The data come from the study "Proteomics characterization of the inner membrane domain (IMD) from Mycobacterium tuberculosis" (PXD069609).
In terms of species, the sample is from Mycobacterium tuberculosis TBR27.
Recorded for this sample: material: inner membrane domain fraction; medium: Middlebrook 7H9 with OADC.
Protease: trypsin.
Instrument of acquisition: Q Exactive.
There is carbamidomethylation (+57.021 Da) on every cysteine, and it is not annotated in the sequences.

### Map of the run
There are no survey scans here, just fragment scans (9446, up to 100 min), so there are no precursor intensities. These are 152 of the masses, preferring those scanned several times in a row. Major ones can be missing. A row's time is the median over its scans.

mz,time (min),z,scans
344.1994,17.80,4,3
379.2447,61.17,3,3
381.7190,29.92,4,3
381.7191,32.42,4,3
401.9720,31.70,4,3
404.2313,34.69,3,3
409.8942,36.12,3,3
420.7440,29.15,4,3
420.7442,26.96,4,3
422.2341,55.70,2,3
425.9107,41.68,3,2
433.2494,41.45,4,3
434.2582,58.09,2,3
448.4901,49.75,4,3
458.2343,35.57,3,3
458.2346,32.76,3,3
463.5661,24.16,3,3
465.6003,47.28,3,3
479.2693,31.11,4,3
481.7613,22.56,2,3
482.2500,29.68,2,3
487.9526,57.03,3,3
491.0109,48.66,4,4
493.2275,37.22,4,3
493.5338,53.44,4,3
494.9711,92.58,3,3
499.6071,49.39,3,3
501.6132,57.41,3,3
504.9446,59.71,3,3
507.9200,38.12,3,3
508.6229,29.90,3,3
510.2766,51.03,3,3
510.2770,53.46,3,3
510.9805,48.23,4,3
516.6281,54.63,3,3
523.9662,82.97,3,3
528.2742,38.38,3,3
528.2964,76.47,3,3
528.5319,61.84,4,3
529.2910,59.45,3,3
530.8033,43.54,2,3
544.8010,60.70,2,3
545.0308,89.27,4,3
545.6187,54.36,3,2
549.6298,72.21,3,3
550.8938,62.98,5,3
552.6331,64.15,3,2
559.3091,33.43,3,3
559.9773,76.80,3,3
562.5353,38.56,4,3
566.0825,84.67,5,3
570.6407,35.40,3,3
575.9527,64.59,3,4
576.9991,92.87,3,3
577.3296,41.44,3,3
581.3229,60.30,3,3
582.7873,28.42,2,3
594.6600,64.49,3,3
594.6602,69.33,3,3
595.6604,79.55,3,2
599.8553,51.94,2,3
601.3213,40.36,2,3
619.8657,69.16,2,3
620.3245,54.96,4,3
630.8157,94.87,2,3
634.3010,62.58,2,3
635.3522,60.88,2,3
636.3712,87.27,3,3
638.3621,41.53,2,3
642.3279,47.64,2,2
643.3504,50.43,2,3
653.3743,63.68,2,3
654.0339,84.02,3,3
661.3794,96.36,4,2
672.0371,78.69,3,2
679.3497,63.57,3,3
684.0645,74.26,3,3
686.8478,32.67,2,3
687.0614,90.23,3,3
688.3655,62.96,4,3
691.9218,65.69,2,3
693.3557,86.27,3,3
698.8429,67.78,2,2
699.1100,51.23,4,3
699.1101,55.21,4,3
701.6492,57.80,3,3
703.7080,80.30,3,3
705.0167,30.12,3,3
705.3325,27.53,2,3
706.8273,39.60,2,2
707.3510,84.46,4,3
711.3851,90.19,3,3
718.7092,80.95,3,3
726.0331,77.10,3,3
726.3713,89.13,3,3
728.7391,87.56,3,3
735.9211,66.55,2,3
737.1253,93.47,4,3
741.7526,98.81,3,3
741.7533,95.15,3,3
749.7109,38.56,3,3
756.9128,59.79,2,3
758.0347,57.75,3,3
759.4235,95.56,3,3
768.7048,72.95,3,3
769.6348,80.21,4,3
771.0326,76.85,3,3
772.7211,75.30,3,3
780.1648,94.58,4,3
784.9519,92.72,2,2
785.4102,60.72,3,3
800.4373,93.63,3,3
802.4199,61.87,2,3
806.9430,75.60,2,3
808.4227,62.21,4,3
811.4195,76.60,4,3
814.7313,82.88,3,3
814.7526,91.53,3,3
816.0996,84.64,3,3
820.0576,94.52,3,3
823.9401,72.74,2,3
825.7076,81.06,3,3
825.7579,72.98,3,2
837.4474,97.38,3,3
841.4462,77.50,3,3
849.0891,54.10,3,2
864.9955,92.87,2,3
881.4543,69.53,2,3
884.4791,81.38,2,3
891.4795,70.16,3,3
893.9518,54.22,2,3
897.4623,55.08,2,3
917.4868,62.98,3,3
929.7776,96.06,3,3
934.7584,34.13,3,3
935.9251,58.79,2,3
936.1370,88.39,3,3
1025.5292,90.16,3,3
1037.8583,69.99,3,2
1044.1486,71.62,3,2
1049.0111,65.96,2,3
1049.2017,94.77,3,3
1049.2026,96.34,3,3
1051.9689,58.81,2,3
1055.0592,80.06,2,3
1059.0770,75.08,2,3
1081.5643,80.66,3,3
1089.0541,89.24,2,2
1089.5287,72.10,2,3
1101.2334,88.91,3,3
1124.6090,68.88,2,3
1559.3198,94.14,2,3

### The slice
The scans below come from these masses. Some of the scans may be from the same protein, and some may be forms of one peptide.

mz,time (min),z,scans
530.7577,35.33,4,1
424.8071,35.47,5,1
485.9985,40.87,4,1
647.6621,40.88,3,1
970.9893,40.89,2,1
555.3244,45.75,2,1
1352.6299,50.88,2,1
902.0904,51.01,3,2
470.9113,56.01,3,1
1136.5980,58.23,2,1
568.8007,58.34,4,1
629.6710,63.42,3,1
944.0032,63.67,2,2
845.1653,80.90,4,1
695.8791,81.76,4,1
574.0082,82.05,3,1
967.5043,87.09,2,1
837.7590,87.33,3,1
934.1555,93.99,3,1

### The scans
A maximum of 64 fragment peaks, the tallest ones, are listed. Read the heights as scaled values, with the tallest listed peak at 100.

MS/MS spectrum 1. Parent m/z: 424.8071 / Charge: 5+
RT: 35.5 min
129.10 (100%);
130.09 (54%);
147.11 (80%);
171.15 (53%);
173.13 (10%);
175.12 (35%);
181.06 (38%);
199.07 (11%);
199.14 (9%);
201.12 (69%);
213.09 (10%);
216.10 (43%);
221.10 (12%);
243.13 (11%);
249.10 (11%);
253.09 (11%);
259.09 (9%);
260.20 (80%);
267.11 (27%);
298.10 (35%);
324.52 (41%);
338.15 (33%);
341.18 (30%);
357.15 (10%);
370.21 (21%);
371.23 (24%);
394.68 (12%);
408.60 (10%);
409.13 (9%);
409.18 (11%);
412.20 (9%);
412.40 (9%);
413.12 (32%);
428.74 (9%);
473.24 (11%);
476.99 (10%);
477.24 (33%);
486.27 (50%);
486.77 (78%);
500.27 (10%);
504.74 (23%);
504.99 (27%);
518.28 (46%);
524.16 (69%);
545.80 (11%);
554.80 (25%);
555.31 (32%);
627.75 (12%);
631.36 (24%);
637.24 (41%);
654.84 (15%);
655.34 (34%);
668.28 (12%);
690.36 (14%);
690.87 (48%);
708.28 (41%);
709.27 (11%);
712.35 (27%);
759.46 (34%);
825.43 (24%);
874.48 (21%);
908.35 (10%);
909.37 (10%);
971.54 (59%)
Matches:
* SQCHDLAAEHPDKLEELK	secure
Peaks accounted for:
ion	m/z
y1-H2O	129.10
y1-NH3	130.09
y1	147.11
b2-NH3	199.07
b2	216.10
y2	260.20
y8 3+	324.52
AEH internal	338.15
PDK internal	341.18
y9 3+	370.21
y3-H2O	371.23
AAEH internal	409.18
CHD internal	413.12
y7-H2O 2+	428.74
y8 2+	486.27
y4-H2O	500.27
y4	518.28
y9-H2O 2+	545.80
y9 2+	554.80
y9 2+ isotope	555.31
y5	631.36
y11 2+	654.84
y12 2+	690.36
PDKLEE internal	712.35
y6	759.46
y7	874.48
y8	971.54

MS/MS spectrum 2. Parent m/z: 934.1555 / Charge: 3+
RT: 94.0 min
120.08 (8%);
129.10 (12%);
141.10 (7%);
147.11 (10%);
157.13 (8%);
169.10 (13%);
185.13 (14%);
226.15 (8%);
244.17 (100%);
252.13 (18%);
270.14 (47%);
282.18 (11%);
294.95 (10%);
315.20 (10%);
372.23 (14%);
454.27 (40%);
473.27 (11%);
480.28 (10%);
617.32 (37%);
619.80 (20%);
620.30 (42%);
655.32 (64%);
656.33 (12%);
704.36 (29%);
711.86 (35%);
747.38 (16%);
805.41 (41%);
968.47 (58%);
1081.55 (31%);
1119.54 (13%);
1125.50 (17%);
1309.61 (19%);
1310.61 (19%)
Matches:
* ALPATPIADSADDALALLIYTSGSTGAPK	secure
Peaks accounted for:
ion	m/z
y1-H2O	129.10
PA-CO internal	141.10
y1	147.11
a2	157.13
PA internal	169.10
b2	185.13
y2-H2O	226.15
y2	244.17
PAT-H2O internal	252.13
PAT internal	270.14
b3	282.18
y3	315.20
y4	372.23
b5	454.27
y5	473.27
PATPI internal	480.28
y7	617.32
y8	704.36
y9	805.41
y10	968.47
y11	1081.55
b14	1309.61
b14 isotope	1310.61

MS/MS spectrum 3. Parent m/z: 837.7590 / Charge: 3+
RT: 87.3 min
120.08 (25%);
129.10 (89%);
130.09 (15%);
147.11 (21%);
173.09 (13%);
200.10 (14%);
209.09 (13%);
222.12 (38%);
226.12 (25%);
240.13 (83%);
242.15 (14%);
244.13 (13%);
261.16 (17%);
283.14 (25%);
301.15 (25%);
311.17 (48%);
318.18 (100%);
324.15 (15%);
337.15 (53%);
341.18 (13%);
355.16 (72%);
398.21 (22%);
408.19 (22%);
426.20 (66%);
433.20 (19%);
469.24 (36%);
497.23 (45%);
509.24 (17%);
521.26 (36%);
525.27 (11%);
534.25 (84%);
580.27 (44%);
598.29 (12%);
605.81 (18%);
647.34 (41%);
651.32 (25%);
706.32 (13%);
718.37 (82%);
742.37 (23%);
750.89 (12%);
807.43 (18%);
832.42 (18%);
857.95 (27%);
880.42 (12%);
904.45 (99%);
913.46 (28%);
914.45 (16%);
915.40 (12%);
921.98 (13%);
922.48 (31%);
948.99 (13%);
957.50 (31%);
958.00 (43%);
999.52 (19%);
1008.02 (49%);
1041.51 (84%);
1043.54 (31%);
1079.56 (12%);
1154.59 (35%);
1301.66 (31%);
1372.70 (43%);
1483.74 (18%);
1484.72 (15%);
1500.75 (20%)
Matches:
* (-17.03)-QKDAATAQTLQAFLHWAITDGNK	secure
Peaks accounted for:
ion	m/z
imm. F	120.08
y1-H2O	129.10
y1-NH3	130.09
y1	147.11
AT internal	173.09
AQ internal	200.10
b2-H2O	222.12
b2	240.13
LQ internal	242.15
y2-NH3	244.13
y2	261.16
y3-NH3	301.15
y3	318.18
HW internal	324.15
b3-H2O	337.15
b3	355.16
a4	398.21
b4-H2O	408.19
b4	426.20
y4	433.20
a5	469.24
b5	497.23
y9 2+	521.26
y5	534.25
b6-H2O	580.27
b6	598.29
b12 2+	605.81
y6	647.34
y7	718.37
y13-NH3 2+	742.37
y13 2+	750.89
y14 2+	807.43
y15 2+	857.95
b9-H2O	880.42
y8	904.45
y16-NH3 2+	913.46
y16 2+	921.98
y17-NH3 2+	948.99
y17 2+	957.50
y17 2+ isotope	958.00
y18-NH3 2+	999.52
y18 2+	1008.02
y9	1041.51
y19 2+	1043.54
y10	1154.59
y11	1301.66
y12	1372.70
y13-NH3	1483.74
y13-NH3 isotope	1484.72
y13	1500.75

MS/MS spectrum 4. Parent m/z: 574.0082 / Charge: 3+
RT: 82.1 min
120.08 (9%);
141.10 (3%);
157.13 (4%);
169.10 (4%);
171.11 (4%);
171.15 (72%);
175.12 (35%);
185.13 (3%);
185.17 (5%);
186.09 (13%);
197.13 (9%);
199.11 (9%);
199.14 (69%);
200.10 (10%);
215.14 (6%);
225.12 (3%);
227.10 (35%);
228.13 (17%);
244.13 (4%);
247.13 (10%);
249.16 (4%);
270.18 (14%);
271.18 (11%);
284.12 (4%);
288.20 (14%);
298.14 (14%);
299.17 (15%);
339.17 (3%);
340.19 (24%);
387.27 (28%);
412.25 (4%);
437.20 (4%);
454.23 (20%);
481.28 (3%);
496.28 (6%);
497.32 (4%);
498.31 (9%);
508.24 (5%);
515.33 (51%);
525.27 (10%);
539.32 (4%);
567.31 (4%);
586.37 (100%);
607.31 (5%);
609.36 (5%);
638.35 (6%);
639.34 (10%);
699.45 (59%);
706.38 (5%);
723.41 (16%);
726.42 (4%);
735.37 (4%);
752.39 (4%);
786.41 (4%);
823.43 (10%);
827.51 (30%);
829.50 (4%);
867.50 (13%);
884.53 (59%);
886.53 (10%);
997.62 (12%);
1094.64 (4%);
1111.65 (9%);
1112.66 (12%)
Matches:
* VVAPELNLGQLAQVLR	secure
Peaks accounted for:
ion	m/z
AP-CO internal	141.10
LA-CO internal	157.13
AP internal	169.10
VA internal	171.11
a2	171.15
y1	175.12
LA internal	185.13
GQ internal	186.09
PE-CO internal	199.11
b2	199.14
AQ internal	200.10
PE internal	227.10
LN internal	228.13
b3	270.18
y2-NH3	271.18
y2	288.20
APE internal	298.14
LGQ internal	299.17
PEL internal	340.19
y3	387.27
LGQL internal	412.25
PELN internal	454.23
b5	496.28
y4-H2O	497.32
y4-NH3	498.31
y4	515.33
PELNL internal	567.31
y5	586.37
b6	609.36
y6	699.45
b7-NH3	706.38
b7	723.41
y7	827.51
y8-NH3	867.50
y8	884.53
y9	997.62
y10	1111.65
y10 isotope	1112.66

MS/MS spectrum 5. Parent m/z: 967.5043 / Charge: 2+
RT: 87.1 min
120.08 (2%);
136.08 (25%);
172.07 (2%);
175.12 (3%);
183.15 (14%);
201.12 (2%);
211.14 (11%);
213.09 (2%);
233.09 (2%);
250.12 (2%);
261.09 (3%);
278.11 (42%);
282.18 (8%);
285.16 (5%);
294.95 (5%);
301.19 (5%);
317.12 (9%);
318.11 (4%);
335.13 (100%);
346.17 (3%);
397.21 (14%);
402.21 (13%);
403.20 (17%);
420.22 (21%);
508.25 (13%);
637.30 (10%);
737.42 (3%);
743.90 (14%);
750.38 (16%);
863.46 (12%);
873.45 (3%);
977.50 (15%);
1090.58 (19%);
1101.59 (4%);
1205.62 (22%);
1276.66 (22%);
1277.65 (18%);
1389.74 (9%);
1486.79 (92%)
Matches:
* YNGLPLADLNLLETMTR	secure
Peaks accounted for:
ion	m/z
imm. Y	136.08
NG internal	172.07
y1	175.12
LP-CO internal	183.15
LP internal	211.14
TM internal	233.09
a2	250.12
b2-NH3	261.09
b2	278.11
PLA internal	282.18
NGL internal	285.16
b3-H2O	317.12
b3-NH3	318.11
b3	335.13
PLAD internal	397.21
y4	508.25
y5	637.30
y13 2+	743.90
y6	750.38
y7	863.46
y8	977.50
y9	1090.58
y10	1205.62
y11	1276.66
y12	1389.74
y13	1486.79

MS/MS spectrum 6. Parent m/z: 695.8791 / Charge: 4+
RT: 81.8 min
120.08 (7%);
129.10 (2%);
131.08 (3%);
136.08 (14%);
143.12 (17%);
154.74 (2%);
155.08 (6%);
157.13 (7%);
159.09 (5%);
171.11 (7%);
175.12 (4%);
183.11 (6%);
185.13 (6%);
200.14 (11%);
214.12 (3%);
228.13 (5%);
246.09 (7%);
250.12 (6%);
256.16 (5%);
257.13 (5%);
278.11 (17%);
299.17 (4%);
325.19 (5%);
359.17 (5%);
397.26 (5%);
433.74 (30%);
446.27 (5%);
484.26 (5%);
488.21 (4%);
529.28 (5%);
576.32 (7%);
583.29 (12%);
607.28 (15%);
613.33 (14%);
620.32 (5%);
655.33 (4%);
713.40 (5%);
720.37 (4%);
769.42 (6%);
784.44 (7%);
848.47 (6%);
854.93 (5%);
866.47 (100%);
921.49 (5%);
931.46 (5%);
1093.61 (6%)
Matches:
* GLMNIALAISAQQVNYNLPGVSEHLK	probable
Peaks accounted for:
ion	m/z
y1-H2O	129.10
imm. Y	136.08
a2	143.12
PG internal	155.08
IA-CO internal	157.13
b2	171.11
IA internal	185.13
NI-CO internal	200.14
VN internal	214.12
NI internal	228.13
MN internal	246.09
NY-CO internal	250.12
ALA internal	256.16
QQ internal	257.13
NY internal	278.11
NIA internal	299.17
NLP internal	325.19
LMN internal	359.17
y3	397.26
y8 2+	433.74
b5	529.28
b6-NH3	583.29
PGVSEH internal	607.28
y5	613.33
y11-NH3 2+	620.32
b7	713.40
y7	769.42
b8	784.44
y8-H2O	848.47
y15-NH3 2+	854.93
y8	866.47
y10	1093.61

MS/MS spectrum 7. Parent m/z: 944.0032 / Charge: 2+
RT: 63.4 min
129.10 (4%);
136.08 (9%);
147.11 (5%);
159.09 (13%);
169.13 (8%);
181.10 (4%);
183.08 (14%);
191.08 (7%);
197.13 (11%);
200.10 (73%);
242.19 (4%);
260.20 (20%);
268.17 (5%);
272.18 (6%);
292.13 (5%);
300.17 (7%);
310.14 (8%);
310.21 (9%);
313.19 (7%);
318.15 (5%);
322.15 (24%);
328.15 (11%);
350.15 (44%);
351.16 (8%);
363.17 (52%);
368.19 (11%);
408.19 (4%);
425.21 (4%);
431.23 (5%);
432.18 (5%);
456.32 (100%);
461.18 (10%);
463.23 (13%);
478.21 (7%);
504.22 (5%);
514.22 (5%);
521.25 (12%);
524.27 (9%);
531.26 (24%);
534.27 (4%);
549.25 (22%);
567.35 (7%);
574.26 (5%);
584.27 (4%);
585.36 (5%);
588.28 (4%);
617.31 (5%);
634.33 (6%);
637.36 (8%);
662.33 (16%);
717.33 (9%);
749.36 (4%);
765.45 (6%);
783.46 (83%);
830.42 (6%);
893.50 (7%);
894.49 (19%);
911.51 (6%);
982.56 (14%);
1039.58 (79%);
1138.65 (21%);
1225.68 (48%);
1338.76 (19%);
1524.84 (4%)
Matches:
* AQYWLSVGAQPTEPVLK	secure
Peaks accounted for:
ion	m/z
y1-H2O	129.10
imm. Y	136.08
y1	147.11
imm. W	159.09
PV-CO internal	169.13
b2-NH3	183.08
PV internal	197.13
b2	200.10
y2-H2O	242.19
y2	260.20
WL-CO internal	272.18
QY internal	292.13
WL internal	300.17
PTE-H2O internal	310.14
PVL internal	310.21
YW-CO internal	322.15
PTE internal	328.15
YW internal	350.15
YW internal isotope	351.16
b3	363.17
PTEP internal	425.21
y4	456.32
YWL internal	463.23
QYW internal	478.21
a4	521.25
PTEPV internal	524.27
b4	549.25
y5-H2O	567.35
y5	585.36
a5	634.33
PTEPVL internal	637.36
b5	662.33
b6	749.36
y7-H2O	765.45
y7	783.46
b7-H2O	830.42
y8-H2O	893.50
y8-NH3	894.49
y8	911.51
y9	982.56
y10	1039.58
y11	1138.65
y12	1225.68
y13	1338.76
y14	1524.84

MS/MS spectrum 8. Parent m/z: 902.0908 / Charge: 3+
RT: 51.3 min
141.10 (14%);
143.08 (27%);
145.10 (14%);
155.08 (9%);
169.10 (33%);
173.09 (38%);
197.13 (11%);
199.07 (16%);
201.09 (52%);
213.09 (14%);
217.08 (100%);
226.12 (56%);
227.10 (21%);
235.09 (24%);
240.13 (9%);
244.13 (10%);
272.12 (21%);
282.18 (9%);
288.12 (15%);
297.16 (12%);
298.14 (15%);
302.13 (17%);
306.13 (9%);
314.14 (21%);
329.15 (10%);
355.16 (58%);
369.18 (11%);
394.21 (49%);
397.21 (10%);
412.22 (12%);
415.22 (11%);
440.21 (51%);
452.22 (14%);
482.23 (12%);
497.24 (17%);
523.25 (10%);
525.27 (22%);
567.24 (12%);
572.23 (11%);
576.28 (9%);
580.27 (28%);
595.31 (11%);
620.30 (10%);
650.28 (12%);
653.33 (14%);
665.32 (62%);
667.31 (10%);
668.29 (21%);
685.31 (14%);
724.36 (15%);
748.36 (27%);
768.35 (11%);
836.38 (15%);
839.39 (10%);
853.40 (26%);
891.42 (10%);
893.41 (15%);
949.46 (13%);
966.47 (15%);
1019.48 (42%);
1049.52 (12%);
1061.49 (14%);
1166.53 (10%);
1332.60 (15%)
Matches:
* AAEPAPQPEQPDTPALGGEQAELTAES	probable
Peaks accounted for:
ion	m/z
b2	143.08
y2-H2O	217.08
y2	235.09
a3	244.13
b3	272.12
PAL internal	282.18
y3-H2O	288.12
APQ internal	297.16
AEP internal	298.14
TAE internal	302.13
y3	306.13
PDT internal	314.14
EQA internal	329.15
QPE internal	355.16
b4	369.18
PAPQ internal	394.21
a5	412.22
AELT internal	415.22
b5	440.21
PQPE internal	452.22
PDTPA internal	482.23
PALGGE internal	525.27
PEQPD internal	567.24
PQPEQ internal	580.27
PDTPAL internal	595.31
PAPQPE internal	620.30
b7	665.32
PEQPDT internal	668.29
b9	891.42
b10	1019.48
b13	1332.60

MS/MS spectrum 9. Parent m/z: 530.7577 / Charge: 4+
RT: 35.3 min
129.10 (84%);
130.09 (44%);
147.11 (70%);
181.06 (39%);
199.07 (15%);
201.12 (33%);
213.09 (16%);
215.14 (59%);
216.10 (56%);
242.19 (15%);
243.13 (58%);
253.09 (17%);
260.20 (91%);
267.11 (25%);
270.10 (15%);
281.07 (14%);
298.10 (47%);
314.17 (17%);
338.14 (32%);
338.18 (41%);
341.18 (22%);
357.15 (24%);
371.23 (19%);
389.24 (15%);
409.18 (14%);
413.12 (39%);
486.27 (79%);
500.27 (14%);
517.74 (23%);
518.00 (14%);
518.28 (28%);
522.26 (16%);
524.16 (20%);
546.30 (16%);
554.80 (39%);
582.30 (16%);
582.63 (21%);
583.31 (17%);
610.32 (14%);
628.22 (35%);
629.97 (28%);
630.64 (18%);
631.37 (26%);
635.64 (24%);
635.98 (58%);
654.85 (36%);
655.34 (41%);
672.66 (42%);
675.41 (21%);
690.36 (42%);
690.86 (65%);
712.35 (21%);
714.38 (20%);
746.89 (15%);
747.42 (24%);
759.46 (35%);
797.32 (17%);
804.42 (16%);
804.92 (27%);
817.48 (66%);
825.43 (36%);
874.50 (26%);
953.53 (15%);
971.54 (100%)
Same neutral mass as scan 1, in a different charge state and at about the same time. Shared peaks include that scan's y5, y6, y7, y8, y8 2+, y9 2+, y11 2+ and y12 2+.
Matches:
* SQCHDLAAEHPDKLEELK	secure
Peaks accounted for:
ion	m/z
y1-H2O	129.10
y1-NH3	130.09
y1	147.11
b2-NH3	199.07
PD internal	213.09
LE-CO internal	215.14
b2	216.10
y2-H2O	242.19
LE internal	243.13
HD internal	253.09
y2	260.20
EH internal	267.11
CH-CO internal	270.10
CH internal	298.10
AEH internal	338.14
PDK internal	341.18
y3-H2O	371.23
y3	389.24
AAEH internal	409.18
CHD internal	413.12
y8 2+	486.27
y4-H2O	500.27
y4	518.28
y9-NH3 2+	546.30
y9 2+	554.80
y15 3+	582.30
y15 3+ isotope	582.63
PDKLE internal	583.31
y10-H2O 2+	610.32
b5	628.22
y5	631.37
y16 3+	635.64
y11 2+	654.85
y11 2+ isotope	655.34
y12 2+	690.36
y12 2+ isotope	690.86
PDKLEE internal	712.35
y13 2+	746.89
y6	759.46
y14 2+	804.42
y14 2+ isotope	804.92
y7	874.50
y8-H2O	953.53
y8	971.54

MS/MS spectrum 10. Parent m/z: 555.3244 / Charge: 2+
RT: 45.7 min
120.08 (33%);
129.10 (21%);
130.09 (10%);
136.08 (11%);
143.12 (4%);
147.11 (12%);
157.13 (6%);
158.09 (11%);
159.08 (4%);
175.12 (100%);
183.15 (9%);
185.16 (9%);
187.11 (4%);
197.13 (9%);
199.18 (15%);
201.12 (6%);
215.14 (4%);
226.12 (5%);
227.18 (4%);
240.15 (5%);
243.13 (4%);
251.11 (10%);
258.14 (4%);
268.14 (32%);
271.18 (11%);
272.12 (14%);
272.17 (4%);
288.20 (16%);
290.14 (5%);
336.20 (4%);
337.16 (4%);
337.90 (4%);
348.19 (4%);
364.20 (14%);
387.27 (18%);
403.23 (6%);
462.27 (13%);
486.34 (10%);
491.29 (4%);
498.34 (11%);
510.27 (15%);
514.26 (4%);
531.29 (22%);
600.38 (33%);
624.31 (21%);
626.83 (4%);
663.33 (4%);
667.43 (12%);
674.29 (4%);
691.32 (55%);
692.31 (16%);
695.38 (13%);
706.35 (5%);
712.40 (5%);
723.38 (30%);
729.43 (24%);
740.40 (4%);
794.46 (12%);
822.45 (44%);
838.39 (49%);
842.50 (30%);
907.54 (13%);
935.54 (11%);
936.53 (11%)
Matches:
* (-17.03)-QRLENVVIR	secure
Peaks accounted for:
ion	m/z
y1-NH3	158.09
y1	175.12
LE-CO internal	215.14
a2	240.15
LE internal	243.13
b2-NH3	251.11
b2	268.14
y2-NH3	271.18
y2	288.20
b3-NH3	364.20
y3	387.27
y4	486.34
y8-NH3 2+	491.29
b4	510.27
y5	600.38
b5	624.31
a6	695.38
b6-NH3	706.35
y6-NH3	712.40
b6	723.38
y6	729.43
a7	794.46
b7	822.45
y7	842.50
a8	907.54
b8	935.54
b8 isotope	936.53
Probable second peptide in the scan: GDVFCQLDR, 2+, precursor 555.26. Ions: b3 272.12, y2 290.14, y3 403.23, y4 531.29, y5 691.32, y6 838.39

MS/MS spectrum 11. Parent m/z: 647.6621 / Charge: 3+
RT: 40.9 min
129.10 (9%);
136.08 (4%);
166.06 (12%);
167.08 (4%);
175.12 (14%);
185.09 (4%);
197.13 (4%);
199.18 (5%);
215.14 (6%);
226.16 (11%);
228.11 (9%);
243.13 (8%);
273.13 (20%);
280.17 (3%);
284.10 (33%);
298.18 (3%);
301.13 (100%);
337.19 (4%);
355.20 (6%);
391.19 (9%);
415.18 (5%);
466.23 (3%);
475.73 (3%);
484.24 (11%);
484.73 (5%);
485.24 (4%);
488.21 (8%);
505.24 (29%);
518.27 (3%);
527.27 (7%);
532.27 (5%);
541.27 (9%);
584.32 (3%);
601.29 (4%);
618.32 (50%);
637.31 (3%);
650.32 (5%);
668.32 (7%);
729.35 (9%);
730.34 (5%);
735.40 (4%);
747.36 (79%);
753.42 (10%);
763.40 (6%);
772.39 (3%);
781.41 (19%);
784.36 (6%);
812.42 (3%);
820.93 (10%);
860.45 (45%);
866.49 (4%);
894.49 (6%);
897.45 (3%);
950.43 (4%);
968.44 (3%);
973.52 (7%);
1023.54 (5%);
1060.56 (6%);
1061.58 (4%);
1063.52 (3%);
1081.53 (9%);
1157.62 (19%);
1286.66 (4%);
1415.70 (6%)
Matches:
* YHPKEEPSLIEINSER	secure
Peaks accounted for:
ion	m/z
imm. Y	136.08
PS-H2O internal	167.08
y1	175.12
PS internal	185.09
IE-CO internal	215.14
PK internal	226.16
IE internal	243.13
a2	273.13
PSL-H2O internal	280.17
PSL internal	298.18
b2	301.13
PKE-H2O internal	337.19
PKE internal	355.20
y3	391.19
b8-H2O 2+	475.73
PKEE internal	484.24
b8 2+	484.73
PKEE internal isotope	485.24
y4-NH3	488.21
y4	505.24
b9-H2O 2+	532.27
b9 2+	541.27
y5-NH3	601.29
y5	618.32
b5-H2O	637.31
PKEEPS internal	668.32
y6-H2O	729.35
y6-NH3	730.34
y6	747.36
y13-H2O 2+	763.40
b6	784.36
y14-NH3 2+	812.42
y14 2+	820.93
y7	860.45
b8-H2O	950.43
b8	968.44
y8	973.52
y9	1060.56
y9 isotope	1061.58
b9-H2O	1063.52
b9	1081.53
y10	1157.62
y11	1286.66
y12	1415.70

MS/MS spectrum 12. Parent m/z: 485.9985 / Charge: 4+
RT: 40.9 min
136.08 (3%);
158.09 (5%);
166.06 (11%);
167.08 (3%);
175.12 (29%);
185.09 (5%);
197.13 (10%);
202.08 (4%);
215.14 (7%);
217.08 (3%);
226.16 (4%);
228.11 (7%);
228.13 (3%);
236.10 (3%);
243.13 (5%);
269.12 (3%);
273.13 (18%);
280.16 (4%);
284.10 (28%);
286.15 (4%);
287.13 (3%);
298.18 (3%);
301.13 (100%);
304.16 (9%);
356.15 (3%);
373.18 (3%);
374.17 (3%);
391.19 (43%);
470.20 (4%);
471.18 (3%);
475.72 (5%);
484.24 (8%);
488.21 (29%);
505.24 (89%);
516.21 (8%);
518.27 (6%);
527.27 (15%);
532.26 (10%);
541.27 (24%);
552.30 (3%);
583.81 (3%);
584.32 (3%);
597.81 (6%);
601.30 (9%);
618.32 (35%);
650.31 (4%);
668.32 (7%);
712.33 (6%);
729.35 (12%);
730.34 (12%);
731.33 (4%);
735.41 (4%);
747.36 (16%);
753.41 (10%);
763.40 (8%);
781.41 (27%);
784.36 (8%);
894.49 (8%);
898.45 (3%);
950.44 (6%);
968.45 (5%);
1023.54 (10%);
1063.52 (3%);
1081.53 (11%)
The same neutral mass as scan 11, at another charge and at about the same time. Recurring here: that scan's b8, b9, b9 2+, y1, y3, y4, y5 and y6.
Matches:
* YHPKEEPSLIEINSER	secure
Peaks accounted for:
ion	m/z
imm. Y	136.08
y1-NH3	158.09
PS-H2O internal	167.08
y1	175.12
PS internal	185.09
NS internal	202.08
IE-CO internal	215.14
SE internal	217.08
PK internal	226.16
IN internal	228.13
IE internal	243.13
a2	273.13
PSL-H2O internal	280.16
y2-H2O	286.15
y2-NH3	287.13
PSL internal	298.18
b2	301.13
y2	304.16
y3-H2O	373.18
y3-NH3	374.17
y3	391.19
b8-H2O 2+	475.72
PKEE internal	484.24
y4-NH3	488.21
y4	505.24
b9-H2O 2+	532.26
b9 2+	541.27
b10 2+	597.81
y5-NH3	601.30
y5	618.32
PKEEPS internal	668.32
y6-H2O	729.35
y6-NH3	730.34
y6-NH3 isotope	731.33
y6	747.36
y13-H2O 2+	763.40
b6	784.36
b8-H2O	950.44
b8	968.45
b9-H2O	1063.52
b9	1081.53

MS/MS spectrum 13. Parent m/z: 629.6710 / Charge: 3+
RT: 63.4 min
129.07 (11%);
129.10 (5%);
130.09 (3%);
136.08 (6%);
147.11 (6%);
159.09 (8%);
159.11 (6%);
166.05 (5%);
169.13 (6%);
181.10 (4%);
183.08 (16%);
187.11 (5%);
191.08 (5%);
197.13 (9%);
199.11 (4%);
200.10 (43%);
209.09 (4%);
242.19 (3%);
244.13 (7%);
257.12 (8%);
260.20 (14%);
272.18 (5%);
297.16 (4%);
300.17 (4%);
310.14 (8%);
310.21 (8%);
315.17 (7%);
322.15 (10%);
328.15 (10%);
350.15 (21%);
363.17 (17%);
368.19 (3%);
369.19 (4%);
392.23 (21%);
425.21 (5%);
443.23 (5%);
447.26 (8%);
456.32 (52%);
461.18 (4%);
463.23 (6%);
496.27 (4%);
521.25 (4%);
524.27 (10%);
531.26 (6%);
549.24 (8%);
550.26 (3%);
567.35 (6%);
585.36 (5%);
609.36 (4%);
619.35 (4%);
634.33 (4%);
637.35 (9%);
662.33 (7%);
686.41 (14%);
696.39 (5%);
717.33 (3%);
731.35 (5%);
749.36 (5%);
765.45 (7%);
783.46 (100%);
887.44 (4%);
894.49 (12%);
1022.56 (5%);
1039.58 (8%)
The same neutral mass as scan 7, at another charge and at about the same time. Shared peaks include that scan's b5, b6, y1, y2, y4, y5, y7 and y10.
Matches:
* AQYWLSVGAQPTEPVLK	secure
Peaks accounted for:
ion	m/z
GA internal	129.07
y1-H2O	129.10
y1-NH3	130.09
imm. Y	136.08
y1	147.11
imm. W	159.09
SV-CO internal	159.11
PV-CO internal	169.13
PT-H2O internal	181.10
b2-NH3	183.08
SV internal	187.11
PV internal	197.13
PT internal	199.11
b2	200.10
y2-H2O	242.19
SVG internal	244.13
GAQ internal	257.12
y2	260.20
WL-CO internal	272.18
AQP internal	297.16
WL internal	300.17
PTE-H2O internal	310.14
PVL internal	310.21
SVGA internal	315.17
YW-CO internal	322.15
PTE internal	328.15
YW internal	350.15
b3	363.17
y7 2+	392.23
PTEP internal	425.21
y8-H2O 2+	447.26
y4	456.32
YWL internal	463.23
a4	521.25
PTEPV internal	524.27
b4	549.24
YWLS internal	550.26
y5-H2O	567.35
y5	585.36
a5	634.33
PTEPVL internal	637.35
b5	662.33
y6	686.41
b6-H2O	731.35
b6	749.36
y7-H2O	765.45
y7	783.46
b8-H2O	887.44
y8-NH3	894.49
y10-NH3	1022.56
y10	1039.58

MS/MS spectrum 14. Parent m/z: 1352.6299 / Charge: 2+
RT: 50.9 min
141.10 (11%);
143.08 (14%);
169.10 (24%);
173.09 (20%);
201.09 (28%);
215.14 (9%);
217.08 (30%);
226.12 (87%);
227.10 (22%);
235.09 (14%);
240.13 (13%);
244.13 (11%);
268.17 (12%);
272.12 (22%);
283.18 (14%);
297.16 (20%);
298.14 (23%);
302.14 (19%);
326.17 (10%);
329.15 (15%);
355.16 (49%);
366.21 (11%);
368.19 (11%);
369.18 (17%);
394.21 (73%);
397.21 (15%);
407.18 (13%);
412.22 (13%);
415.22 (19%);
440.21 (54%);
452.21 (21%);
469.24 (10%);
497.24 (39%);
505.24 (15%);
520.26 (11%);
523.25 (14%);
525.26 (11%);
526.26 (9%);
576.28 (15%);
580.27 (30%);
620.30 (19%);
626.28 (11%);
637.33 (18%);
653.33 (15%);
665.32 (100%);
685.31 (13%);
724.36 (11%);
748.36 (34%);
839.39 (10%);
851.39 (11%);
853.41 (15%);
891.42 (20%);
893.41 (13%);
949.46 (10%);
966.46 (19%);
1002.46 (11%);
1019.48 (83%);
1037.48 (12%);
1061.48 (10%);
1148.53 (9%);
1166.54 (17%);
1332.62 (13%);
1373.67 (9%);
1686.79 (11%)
The same neutral mass as scan 8, in a different charge state and at about the same time. Recurring here: scan 8's b2, b3, b4, b5, b7, b9, b10 and y2.
Matches:
* AAEPAPQPEQPDTPALGGEQAELTAES	probable
Peaks accounted for:
ion	m/z
b2	143.08
y2-H2O	217.08
y2	235.09
a3	244.13
b3	272.12
APQ internal	297.16
AEP internal	298.14
TAE internal	302.14
EQA internal	329.15
QPE internal	355.16
b4	369.18
PAPQ internal	394.21
y4	407.18
a5	412.22
AELT internal	415.22
b5	440.21
PQPE internal	452.21
y5	520.26
PALGGE internal	525.26
PQPEQ internal	580.27
PAPQPE internal	620.30
a7	637.33
b7	665.32
b9	891.42
b10-NH3	1002.46
b10	1019.48

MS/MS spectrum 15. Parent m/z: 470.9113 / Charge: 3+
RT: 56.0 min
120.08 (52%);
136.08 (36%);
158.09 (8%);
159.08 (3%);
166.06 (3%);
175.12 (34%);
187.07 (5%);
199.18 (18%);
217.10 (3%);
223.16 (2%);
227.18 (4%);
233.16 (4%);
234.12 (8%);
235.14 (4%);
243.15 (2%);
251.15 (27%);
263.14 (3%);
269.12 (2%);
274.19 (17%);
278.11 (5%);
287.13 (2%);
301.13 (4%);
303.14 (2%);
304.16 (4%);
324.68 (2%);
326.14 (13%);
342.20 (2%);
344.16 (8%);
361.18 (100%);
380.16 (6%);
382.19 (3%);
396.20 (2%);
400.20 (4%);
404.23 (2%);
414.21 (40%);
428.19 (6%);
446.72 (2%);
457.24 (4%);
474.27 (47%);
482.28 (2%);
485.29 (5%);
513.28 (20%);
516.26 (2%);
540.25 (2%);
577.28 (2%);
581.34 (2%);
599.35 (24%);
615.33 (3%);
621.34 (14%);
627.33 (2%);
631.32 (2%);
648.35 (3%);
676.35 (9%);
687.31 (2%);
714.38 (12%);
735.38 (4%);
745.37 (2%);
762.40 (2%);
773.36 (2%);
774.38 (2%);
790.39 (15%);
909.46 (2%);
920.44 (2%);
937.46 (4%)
Matches:
* LHYVYNFLGER	secure
Peaks accounted for:
ion	m/z
imm. F	120.08
imm. Y	136.08
y1-NH3	158.09
GE-CO internal	159.08
y1	175.12
GE internal	187.07
a2	223.16
YV-CO internal	235.14
b2	251.15
YV internal	263.14
YN internal	278.11
y2-NH3	287.13
HY internal	301.13
y2	304.16
y3-NH3	344.16
y3	361.18
b3-H2O	396.20
HYV internal	400.20
b3	414.21
y4-NH3	457.24
y4	474.27
a4	485.29
b4	513.28
YVYN internal	540.25
y5	621.34
a5	648.35
b5	676.35
y6	735.38
a6	762.40
b6-NH3	773.36
b6	790.39
a7	909.46
b7-NH3	920.44
b7	937.46

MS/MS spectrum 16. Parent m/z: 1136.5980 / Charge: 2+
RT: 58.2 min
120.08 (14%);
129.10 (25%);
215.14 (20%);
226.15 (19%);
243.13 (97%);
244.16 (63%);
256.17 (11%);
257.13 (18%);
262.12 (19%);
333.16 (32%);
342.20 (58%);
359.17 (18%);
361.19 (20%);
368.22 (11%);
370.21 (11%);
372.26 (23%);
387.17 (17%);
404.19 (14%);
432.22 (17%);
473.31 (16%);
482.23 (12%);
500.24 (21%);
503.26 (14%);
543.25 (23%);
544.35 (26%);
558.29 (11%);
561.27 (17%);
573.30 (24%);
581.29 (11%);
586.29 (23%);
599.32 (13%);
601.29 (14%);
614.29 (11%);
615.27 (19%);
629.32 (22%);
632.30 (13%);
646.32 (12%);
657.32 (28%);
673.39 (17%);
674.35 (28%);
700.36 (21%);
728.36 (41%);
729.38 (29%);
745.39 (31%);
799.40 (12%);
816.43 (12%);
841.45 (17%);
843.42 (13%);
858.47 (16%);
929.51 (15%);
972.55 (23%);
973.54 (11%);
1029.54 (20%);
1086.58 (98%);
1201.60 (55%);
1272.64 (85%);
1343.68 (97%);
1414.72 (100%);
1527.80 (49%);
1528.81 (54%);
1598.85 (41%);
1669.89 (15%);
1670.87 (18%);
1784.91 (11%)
Matches:
* LEVFNAALAAADGGPTTEATKPK	secure
Peaks accounted for:
ion	m/z
imm. F	120.08
y1-H2O	129.10
a2	215.14
y2-H2O	226.15
b2	243.13
y2	244.16
AAL internal	256.17
NAA internal	257.13
FN internal	262.12
FNA internal	333.16
b3	342.20
VFN internal	361.19
NAAL internal	370.21
y3	372.26
FNAA internal	404.19
VFNA internal	432.22
y4	473.31
y5	544.35
b5-NH3	586.29
PTTEAT internal	601.29
b6-NH3	657.32
y6	673.39
b6	674.35
b7-NH3	728.36
b7-NH3 isotope	729.38
b7	745.39
b8-NH3	841.45
b8	858.47
b9	929.51
y11	1086.58
y12	1201.60
y13	1272.64
y14	1343.68
y15	1414.72
y16	1527.80
y16 isotope	1528.81
y17	1598.85
y18	1669.89
y18 isotope	1670.87

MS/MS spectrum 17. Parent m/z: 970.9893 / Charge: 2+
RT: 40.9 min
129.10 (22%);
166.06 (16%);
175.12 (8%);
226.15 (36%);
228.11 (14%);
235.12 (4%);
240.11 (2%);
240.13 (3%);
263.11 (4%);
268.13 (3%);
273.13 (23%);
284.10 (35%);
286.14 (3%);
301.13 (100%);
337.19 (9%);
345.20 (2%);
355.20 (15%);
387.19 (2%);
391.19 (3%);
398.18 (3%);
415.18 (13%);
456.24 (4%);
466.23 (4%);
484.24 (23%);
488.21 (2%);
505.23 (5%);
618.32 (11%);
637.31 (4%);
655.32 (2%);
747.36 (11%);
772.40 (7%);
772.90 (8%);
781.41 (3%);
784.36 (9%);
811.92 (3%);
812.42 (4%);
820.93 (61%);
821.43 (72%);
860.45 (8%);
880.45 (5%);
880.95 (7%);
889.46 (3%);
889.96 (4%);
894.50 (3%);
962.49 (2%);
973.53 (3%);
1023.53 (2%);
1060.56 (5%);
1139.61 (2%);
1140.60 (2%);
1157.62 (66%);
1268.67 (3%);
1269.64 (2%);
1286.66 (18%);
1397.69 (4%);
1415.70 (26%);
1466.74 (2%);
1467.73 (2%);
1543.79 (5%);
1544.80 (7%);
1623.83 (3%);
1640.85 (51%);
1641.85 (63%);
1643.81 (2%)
Same neutral mass as scan 11, at another charge and at about the same time. The peaks in common include scan 11's y6, y7, y8, y9, y10, y11, y12 and y14 2+.
Matches:
* YHPKEEPSLIEINSER	secure
Peaks accounted for:
ion	m/z
y1	175.12
PK internal	226.15
HP internal	235.12
a2	273.13
b2	301.13
PKE-H2O internal	337.19
PKE internal	355.20
KEE internal	387.19
y3	391.19
b3	398.18
PKEE internal	484.24
y4-NH3	488.21
y4	505.23
y5	618.32
b5-H2O	637.31
b5	655.32
y6	747.36
y13 2+	772.40
y13 2+ isotope	772.90
b6	784.36
y14-H2O 2+	811.92
y14-NH3 2+	812.42
y14 2+	820.93
y14 2+ isotope	821.43
y7	860.45
y15-H2O 2+	880.45
y15-H2O 2+ isotope	880.95
y15 2+	889.46
y15 2+ isotope	889.96
y8	973.53
y9	1060.56
y10-H2O	1139.61
y10-NH3	1140.60
y10	1157.62
y11-NH3	1269.64
y11	1286.66
y12-H2O	1397.69
y12	1415.70
y13	1543.79
y13 isotope	1544.80
y14-NH3	1623.83
y14	1640.85
y14 isotope	1641.85

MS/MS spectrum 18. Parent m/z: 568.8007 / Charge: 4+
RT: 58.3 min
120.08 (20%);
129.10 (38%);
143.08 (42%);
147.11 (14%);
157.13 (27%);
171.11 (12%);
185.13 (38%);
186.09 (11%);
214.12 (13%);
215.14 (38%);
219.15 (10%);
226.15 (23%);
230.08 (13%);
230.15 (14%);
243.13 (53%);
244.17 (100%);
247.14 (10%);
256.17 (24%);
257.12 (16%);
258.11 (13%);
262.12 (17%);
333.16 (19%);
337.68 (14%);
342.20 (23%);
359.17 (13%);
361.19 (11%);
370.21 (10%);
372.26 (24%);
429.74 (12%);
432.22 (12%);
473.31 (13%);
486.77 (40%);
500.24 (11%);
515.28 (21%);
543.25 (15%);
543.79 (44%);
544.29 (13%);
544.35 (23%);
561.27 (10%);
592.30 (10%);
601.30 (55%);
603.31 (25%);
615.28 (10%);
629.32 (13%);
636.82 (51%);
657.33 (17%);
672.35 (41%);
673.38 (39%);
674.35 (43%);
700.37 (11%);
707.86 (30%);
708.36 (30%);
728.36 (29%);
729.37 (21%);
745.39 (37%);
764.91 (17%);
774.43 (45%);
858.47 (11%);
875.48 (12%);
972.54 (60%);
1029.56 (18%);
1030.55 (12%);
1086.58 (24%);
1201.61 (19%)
Same neutral mass as scan 16, at another charge and at about the same time. Shared peaks include scan 16's b8, y2, y3, y4, y5, y6, y11 and y12.
Matches:
* LEVFNAALAAADGGPTTEATKPK	secure
Peaks accounted for:
ion	m/z
imm. F	120.08
y1-H2O	129.10
AA internal	143.08
y1	147.11
AL-CO internal	157.13
AL internal	185.13
NA internal	186.09
AAA internal	214.12
a2	215.14
VF-CO internal	219.15
y2-H2O	226.15
DGG internal	230.08
TK internal	230.15
b2	243.13
y2	244.17
VF internal	247.14
AAL internal	256.17
NAA internal	257.12
AAD internal	258.11
FN internal	262.12
FNA internal	333.16
b3	342.20
VFN internal	361.19
NAAL internal	370.21
y3	372.26
VFNA internal	432.22
y4	473.31
y9 2+	486.77
y10 2+	515.28
y11 2+	543.79
y11 2+ isotope	544.29
y5	544.35
y12-H2O 2+	592.30
y12 2+	601.30
b5	603.31
y13 2+	636.82
b6-NH3	657.33
y14 2+	672.35
y6	673.38
b6	674.35
y15 2+	707.86
y15 2+ isotope	708.36
b7-NH3	728.36
b7-NH3 isotope	729.37
b7	745.39
y7	774.43
b8	858.47
y8	875.48
y9	972.54
y10	1029.56
y10 isotope	1030.55
y11	1086.58
y12	1201.61

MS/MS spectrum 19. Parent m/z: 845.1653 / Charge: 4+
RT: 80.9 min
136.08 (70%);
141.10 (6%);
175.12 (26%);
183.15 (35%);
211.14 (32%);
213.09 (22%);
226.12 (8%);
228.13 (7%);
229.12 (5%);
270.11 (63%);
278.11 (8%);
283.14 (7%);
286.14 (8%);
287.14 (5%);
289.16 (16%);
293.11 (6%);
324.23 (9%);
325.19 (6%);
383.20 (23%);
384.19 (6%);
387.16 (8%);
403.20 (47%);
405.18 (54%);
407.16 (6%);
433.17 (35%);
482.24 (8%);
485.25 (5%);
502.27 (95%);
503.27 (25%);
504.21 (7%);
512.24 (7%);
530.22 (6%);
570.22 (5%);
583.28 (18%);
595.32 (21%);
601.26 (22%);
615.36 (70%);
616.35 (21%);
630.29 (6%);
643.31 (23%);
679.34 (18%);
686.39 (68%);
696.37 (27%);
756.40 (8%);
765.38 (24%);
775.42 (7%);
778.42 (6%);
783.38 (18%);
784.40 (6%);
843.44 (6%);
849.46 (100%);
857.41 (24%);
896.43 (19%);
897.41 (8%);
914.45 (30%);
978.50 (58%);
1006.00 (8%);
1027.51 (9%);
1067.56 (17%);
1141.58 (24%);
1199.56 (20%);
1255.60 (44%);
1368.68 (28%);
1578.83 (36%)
Matches:
* TPANQAISMIDGPAPDGYPIINYEYAIVNNR	secure
Peaks accounted for:
ion	m/z
imm. Y	136.08
y1	175.12
PI-CO internal	183.15
PI internal	211.14
PD internal	213.09
GPA internal	226.12
IN internal	228.13
ID internal	229.12
DGP internal	270.11
NY internal	278.11
PAN internal	283.14
IDG internal	286.14
y2	289.16
YE internal	293.11
PII internal	324.23
IDGP internal	383.20
b4	384.19
y3	403.20
NYE internal	407.16
PDGY internal	433.17
PANQA internal	482.24
y4-NH3	485.25
y4	502.27
y4 isotope	503.27
b5	512.24
PDGYP internal	530.22
NYEY internal	570.22
b6	583.28
PANQAI internal	595.32
PAPDGY internal	601.26
y5	615.36
y5 isotope	616.35
PDGYPI internal	643.31
b7-NH3	679.34
y6	686.39
b7	696.37
b8-H2O	765.38
b8	783.38
y7	849.46
b9-H2O	896.43
b9-NH3	897.41
b9	914.45
y8	978.50
y17 2+	1006.00
b10	1027.51
y9	1141.58
b12	1199.56
y10	1255.60
y11	1368.68
y13	1578.83

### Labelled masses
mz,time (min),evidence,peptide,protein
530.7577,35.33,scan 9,SQCHDLAAEHPDKLEELK,atsA
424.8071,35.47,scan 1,SQCHDLAAEHPDKLEELK,atsA
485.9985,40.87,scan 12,YHPKEEPSLIEINSER,rpsP
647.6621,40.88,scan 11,YHPKEEPSLIEINSER,rpsP
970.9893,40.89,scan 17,YHPKEEPSLIEINSER,rpsP
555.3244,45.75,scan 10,(-17.03)-QRLENVVIR,korA
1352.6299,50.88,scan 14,AAEPAPQPEQPDTPALGGEQAELTAES,rpsP
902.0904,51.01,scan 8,AAEPAPQPEQPDTPALGGEQAELTAES,rpsP
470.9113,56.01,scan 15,LHYVYNFLGER,atsA
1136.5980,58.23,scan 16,LEVFNAALAAADGGPTTEATKPK,rpsP
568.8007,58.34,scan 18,LEVFNAALAAADGGPTTEATKPK,rpsP
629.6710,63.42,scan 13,AQYWLSVGAQPTEPVLK,rpsP
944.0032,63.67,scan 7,AQYWLSVGAQPTEPVLK,rpsP
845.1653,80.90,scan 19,TPANQAISMIDGPAPDGYPIINYEYAIVNNR,pstS1
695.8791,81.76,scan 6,GLMNIALAISAQQVNYNLPGVSEHLK,pstS1
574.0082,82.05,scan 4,VVAPELNLGQLAQVLR,korA
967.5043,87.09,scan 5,YNGLPLADLNLLETMTR,atsA
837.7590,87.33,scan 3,(-17.03)-QKDAATAQTLQAFLHWAITDGNK,pstS1
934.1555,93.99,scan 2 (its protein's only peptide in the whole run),ALPATPIADSADDALALLIYTSGSTGAPK,car (rests on one peptide)

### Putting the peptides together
- Scans 1, 5, 9 and 15: 3 peptides of Arylsulfatase atsA (atsA, A0A654ZZC6). These scans cover residues 547-564, 574-590 and 660-670 of its 811 residues.
- Scans 3, 6 and 19: 3 peptides of Phosphate-binding protein PstS 1 (pstS1, P9WGU1). These scans cover residues 119-144 and 292-345 of its 374 residues.
- Scans 4 and 10: 2 peptides of 2-oxoglutarate oxidoreductase subunit KorA (korA, O53182). These scans cover residues 24-32 and 579-594 of its 653 residues.
- Scans 7, 8, 11, 12, 13, 14, 16, 17 and 18: 4 peptides of Small ribosomal subunit protein bS16 (rpsP, P9WH53). These scans cover residues 40-72, 103-125 and 136-162 of its 162 residues.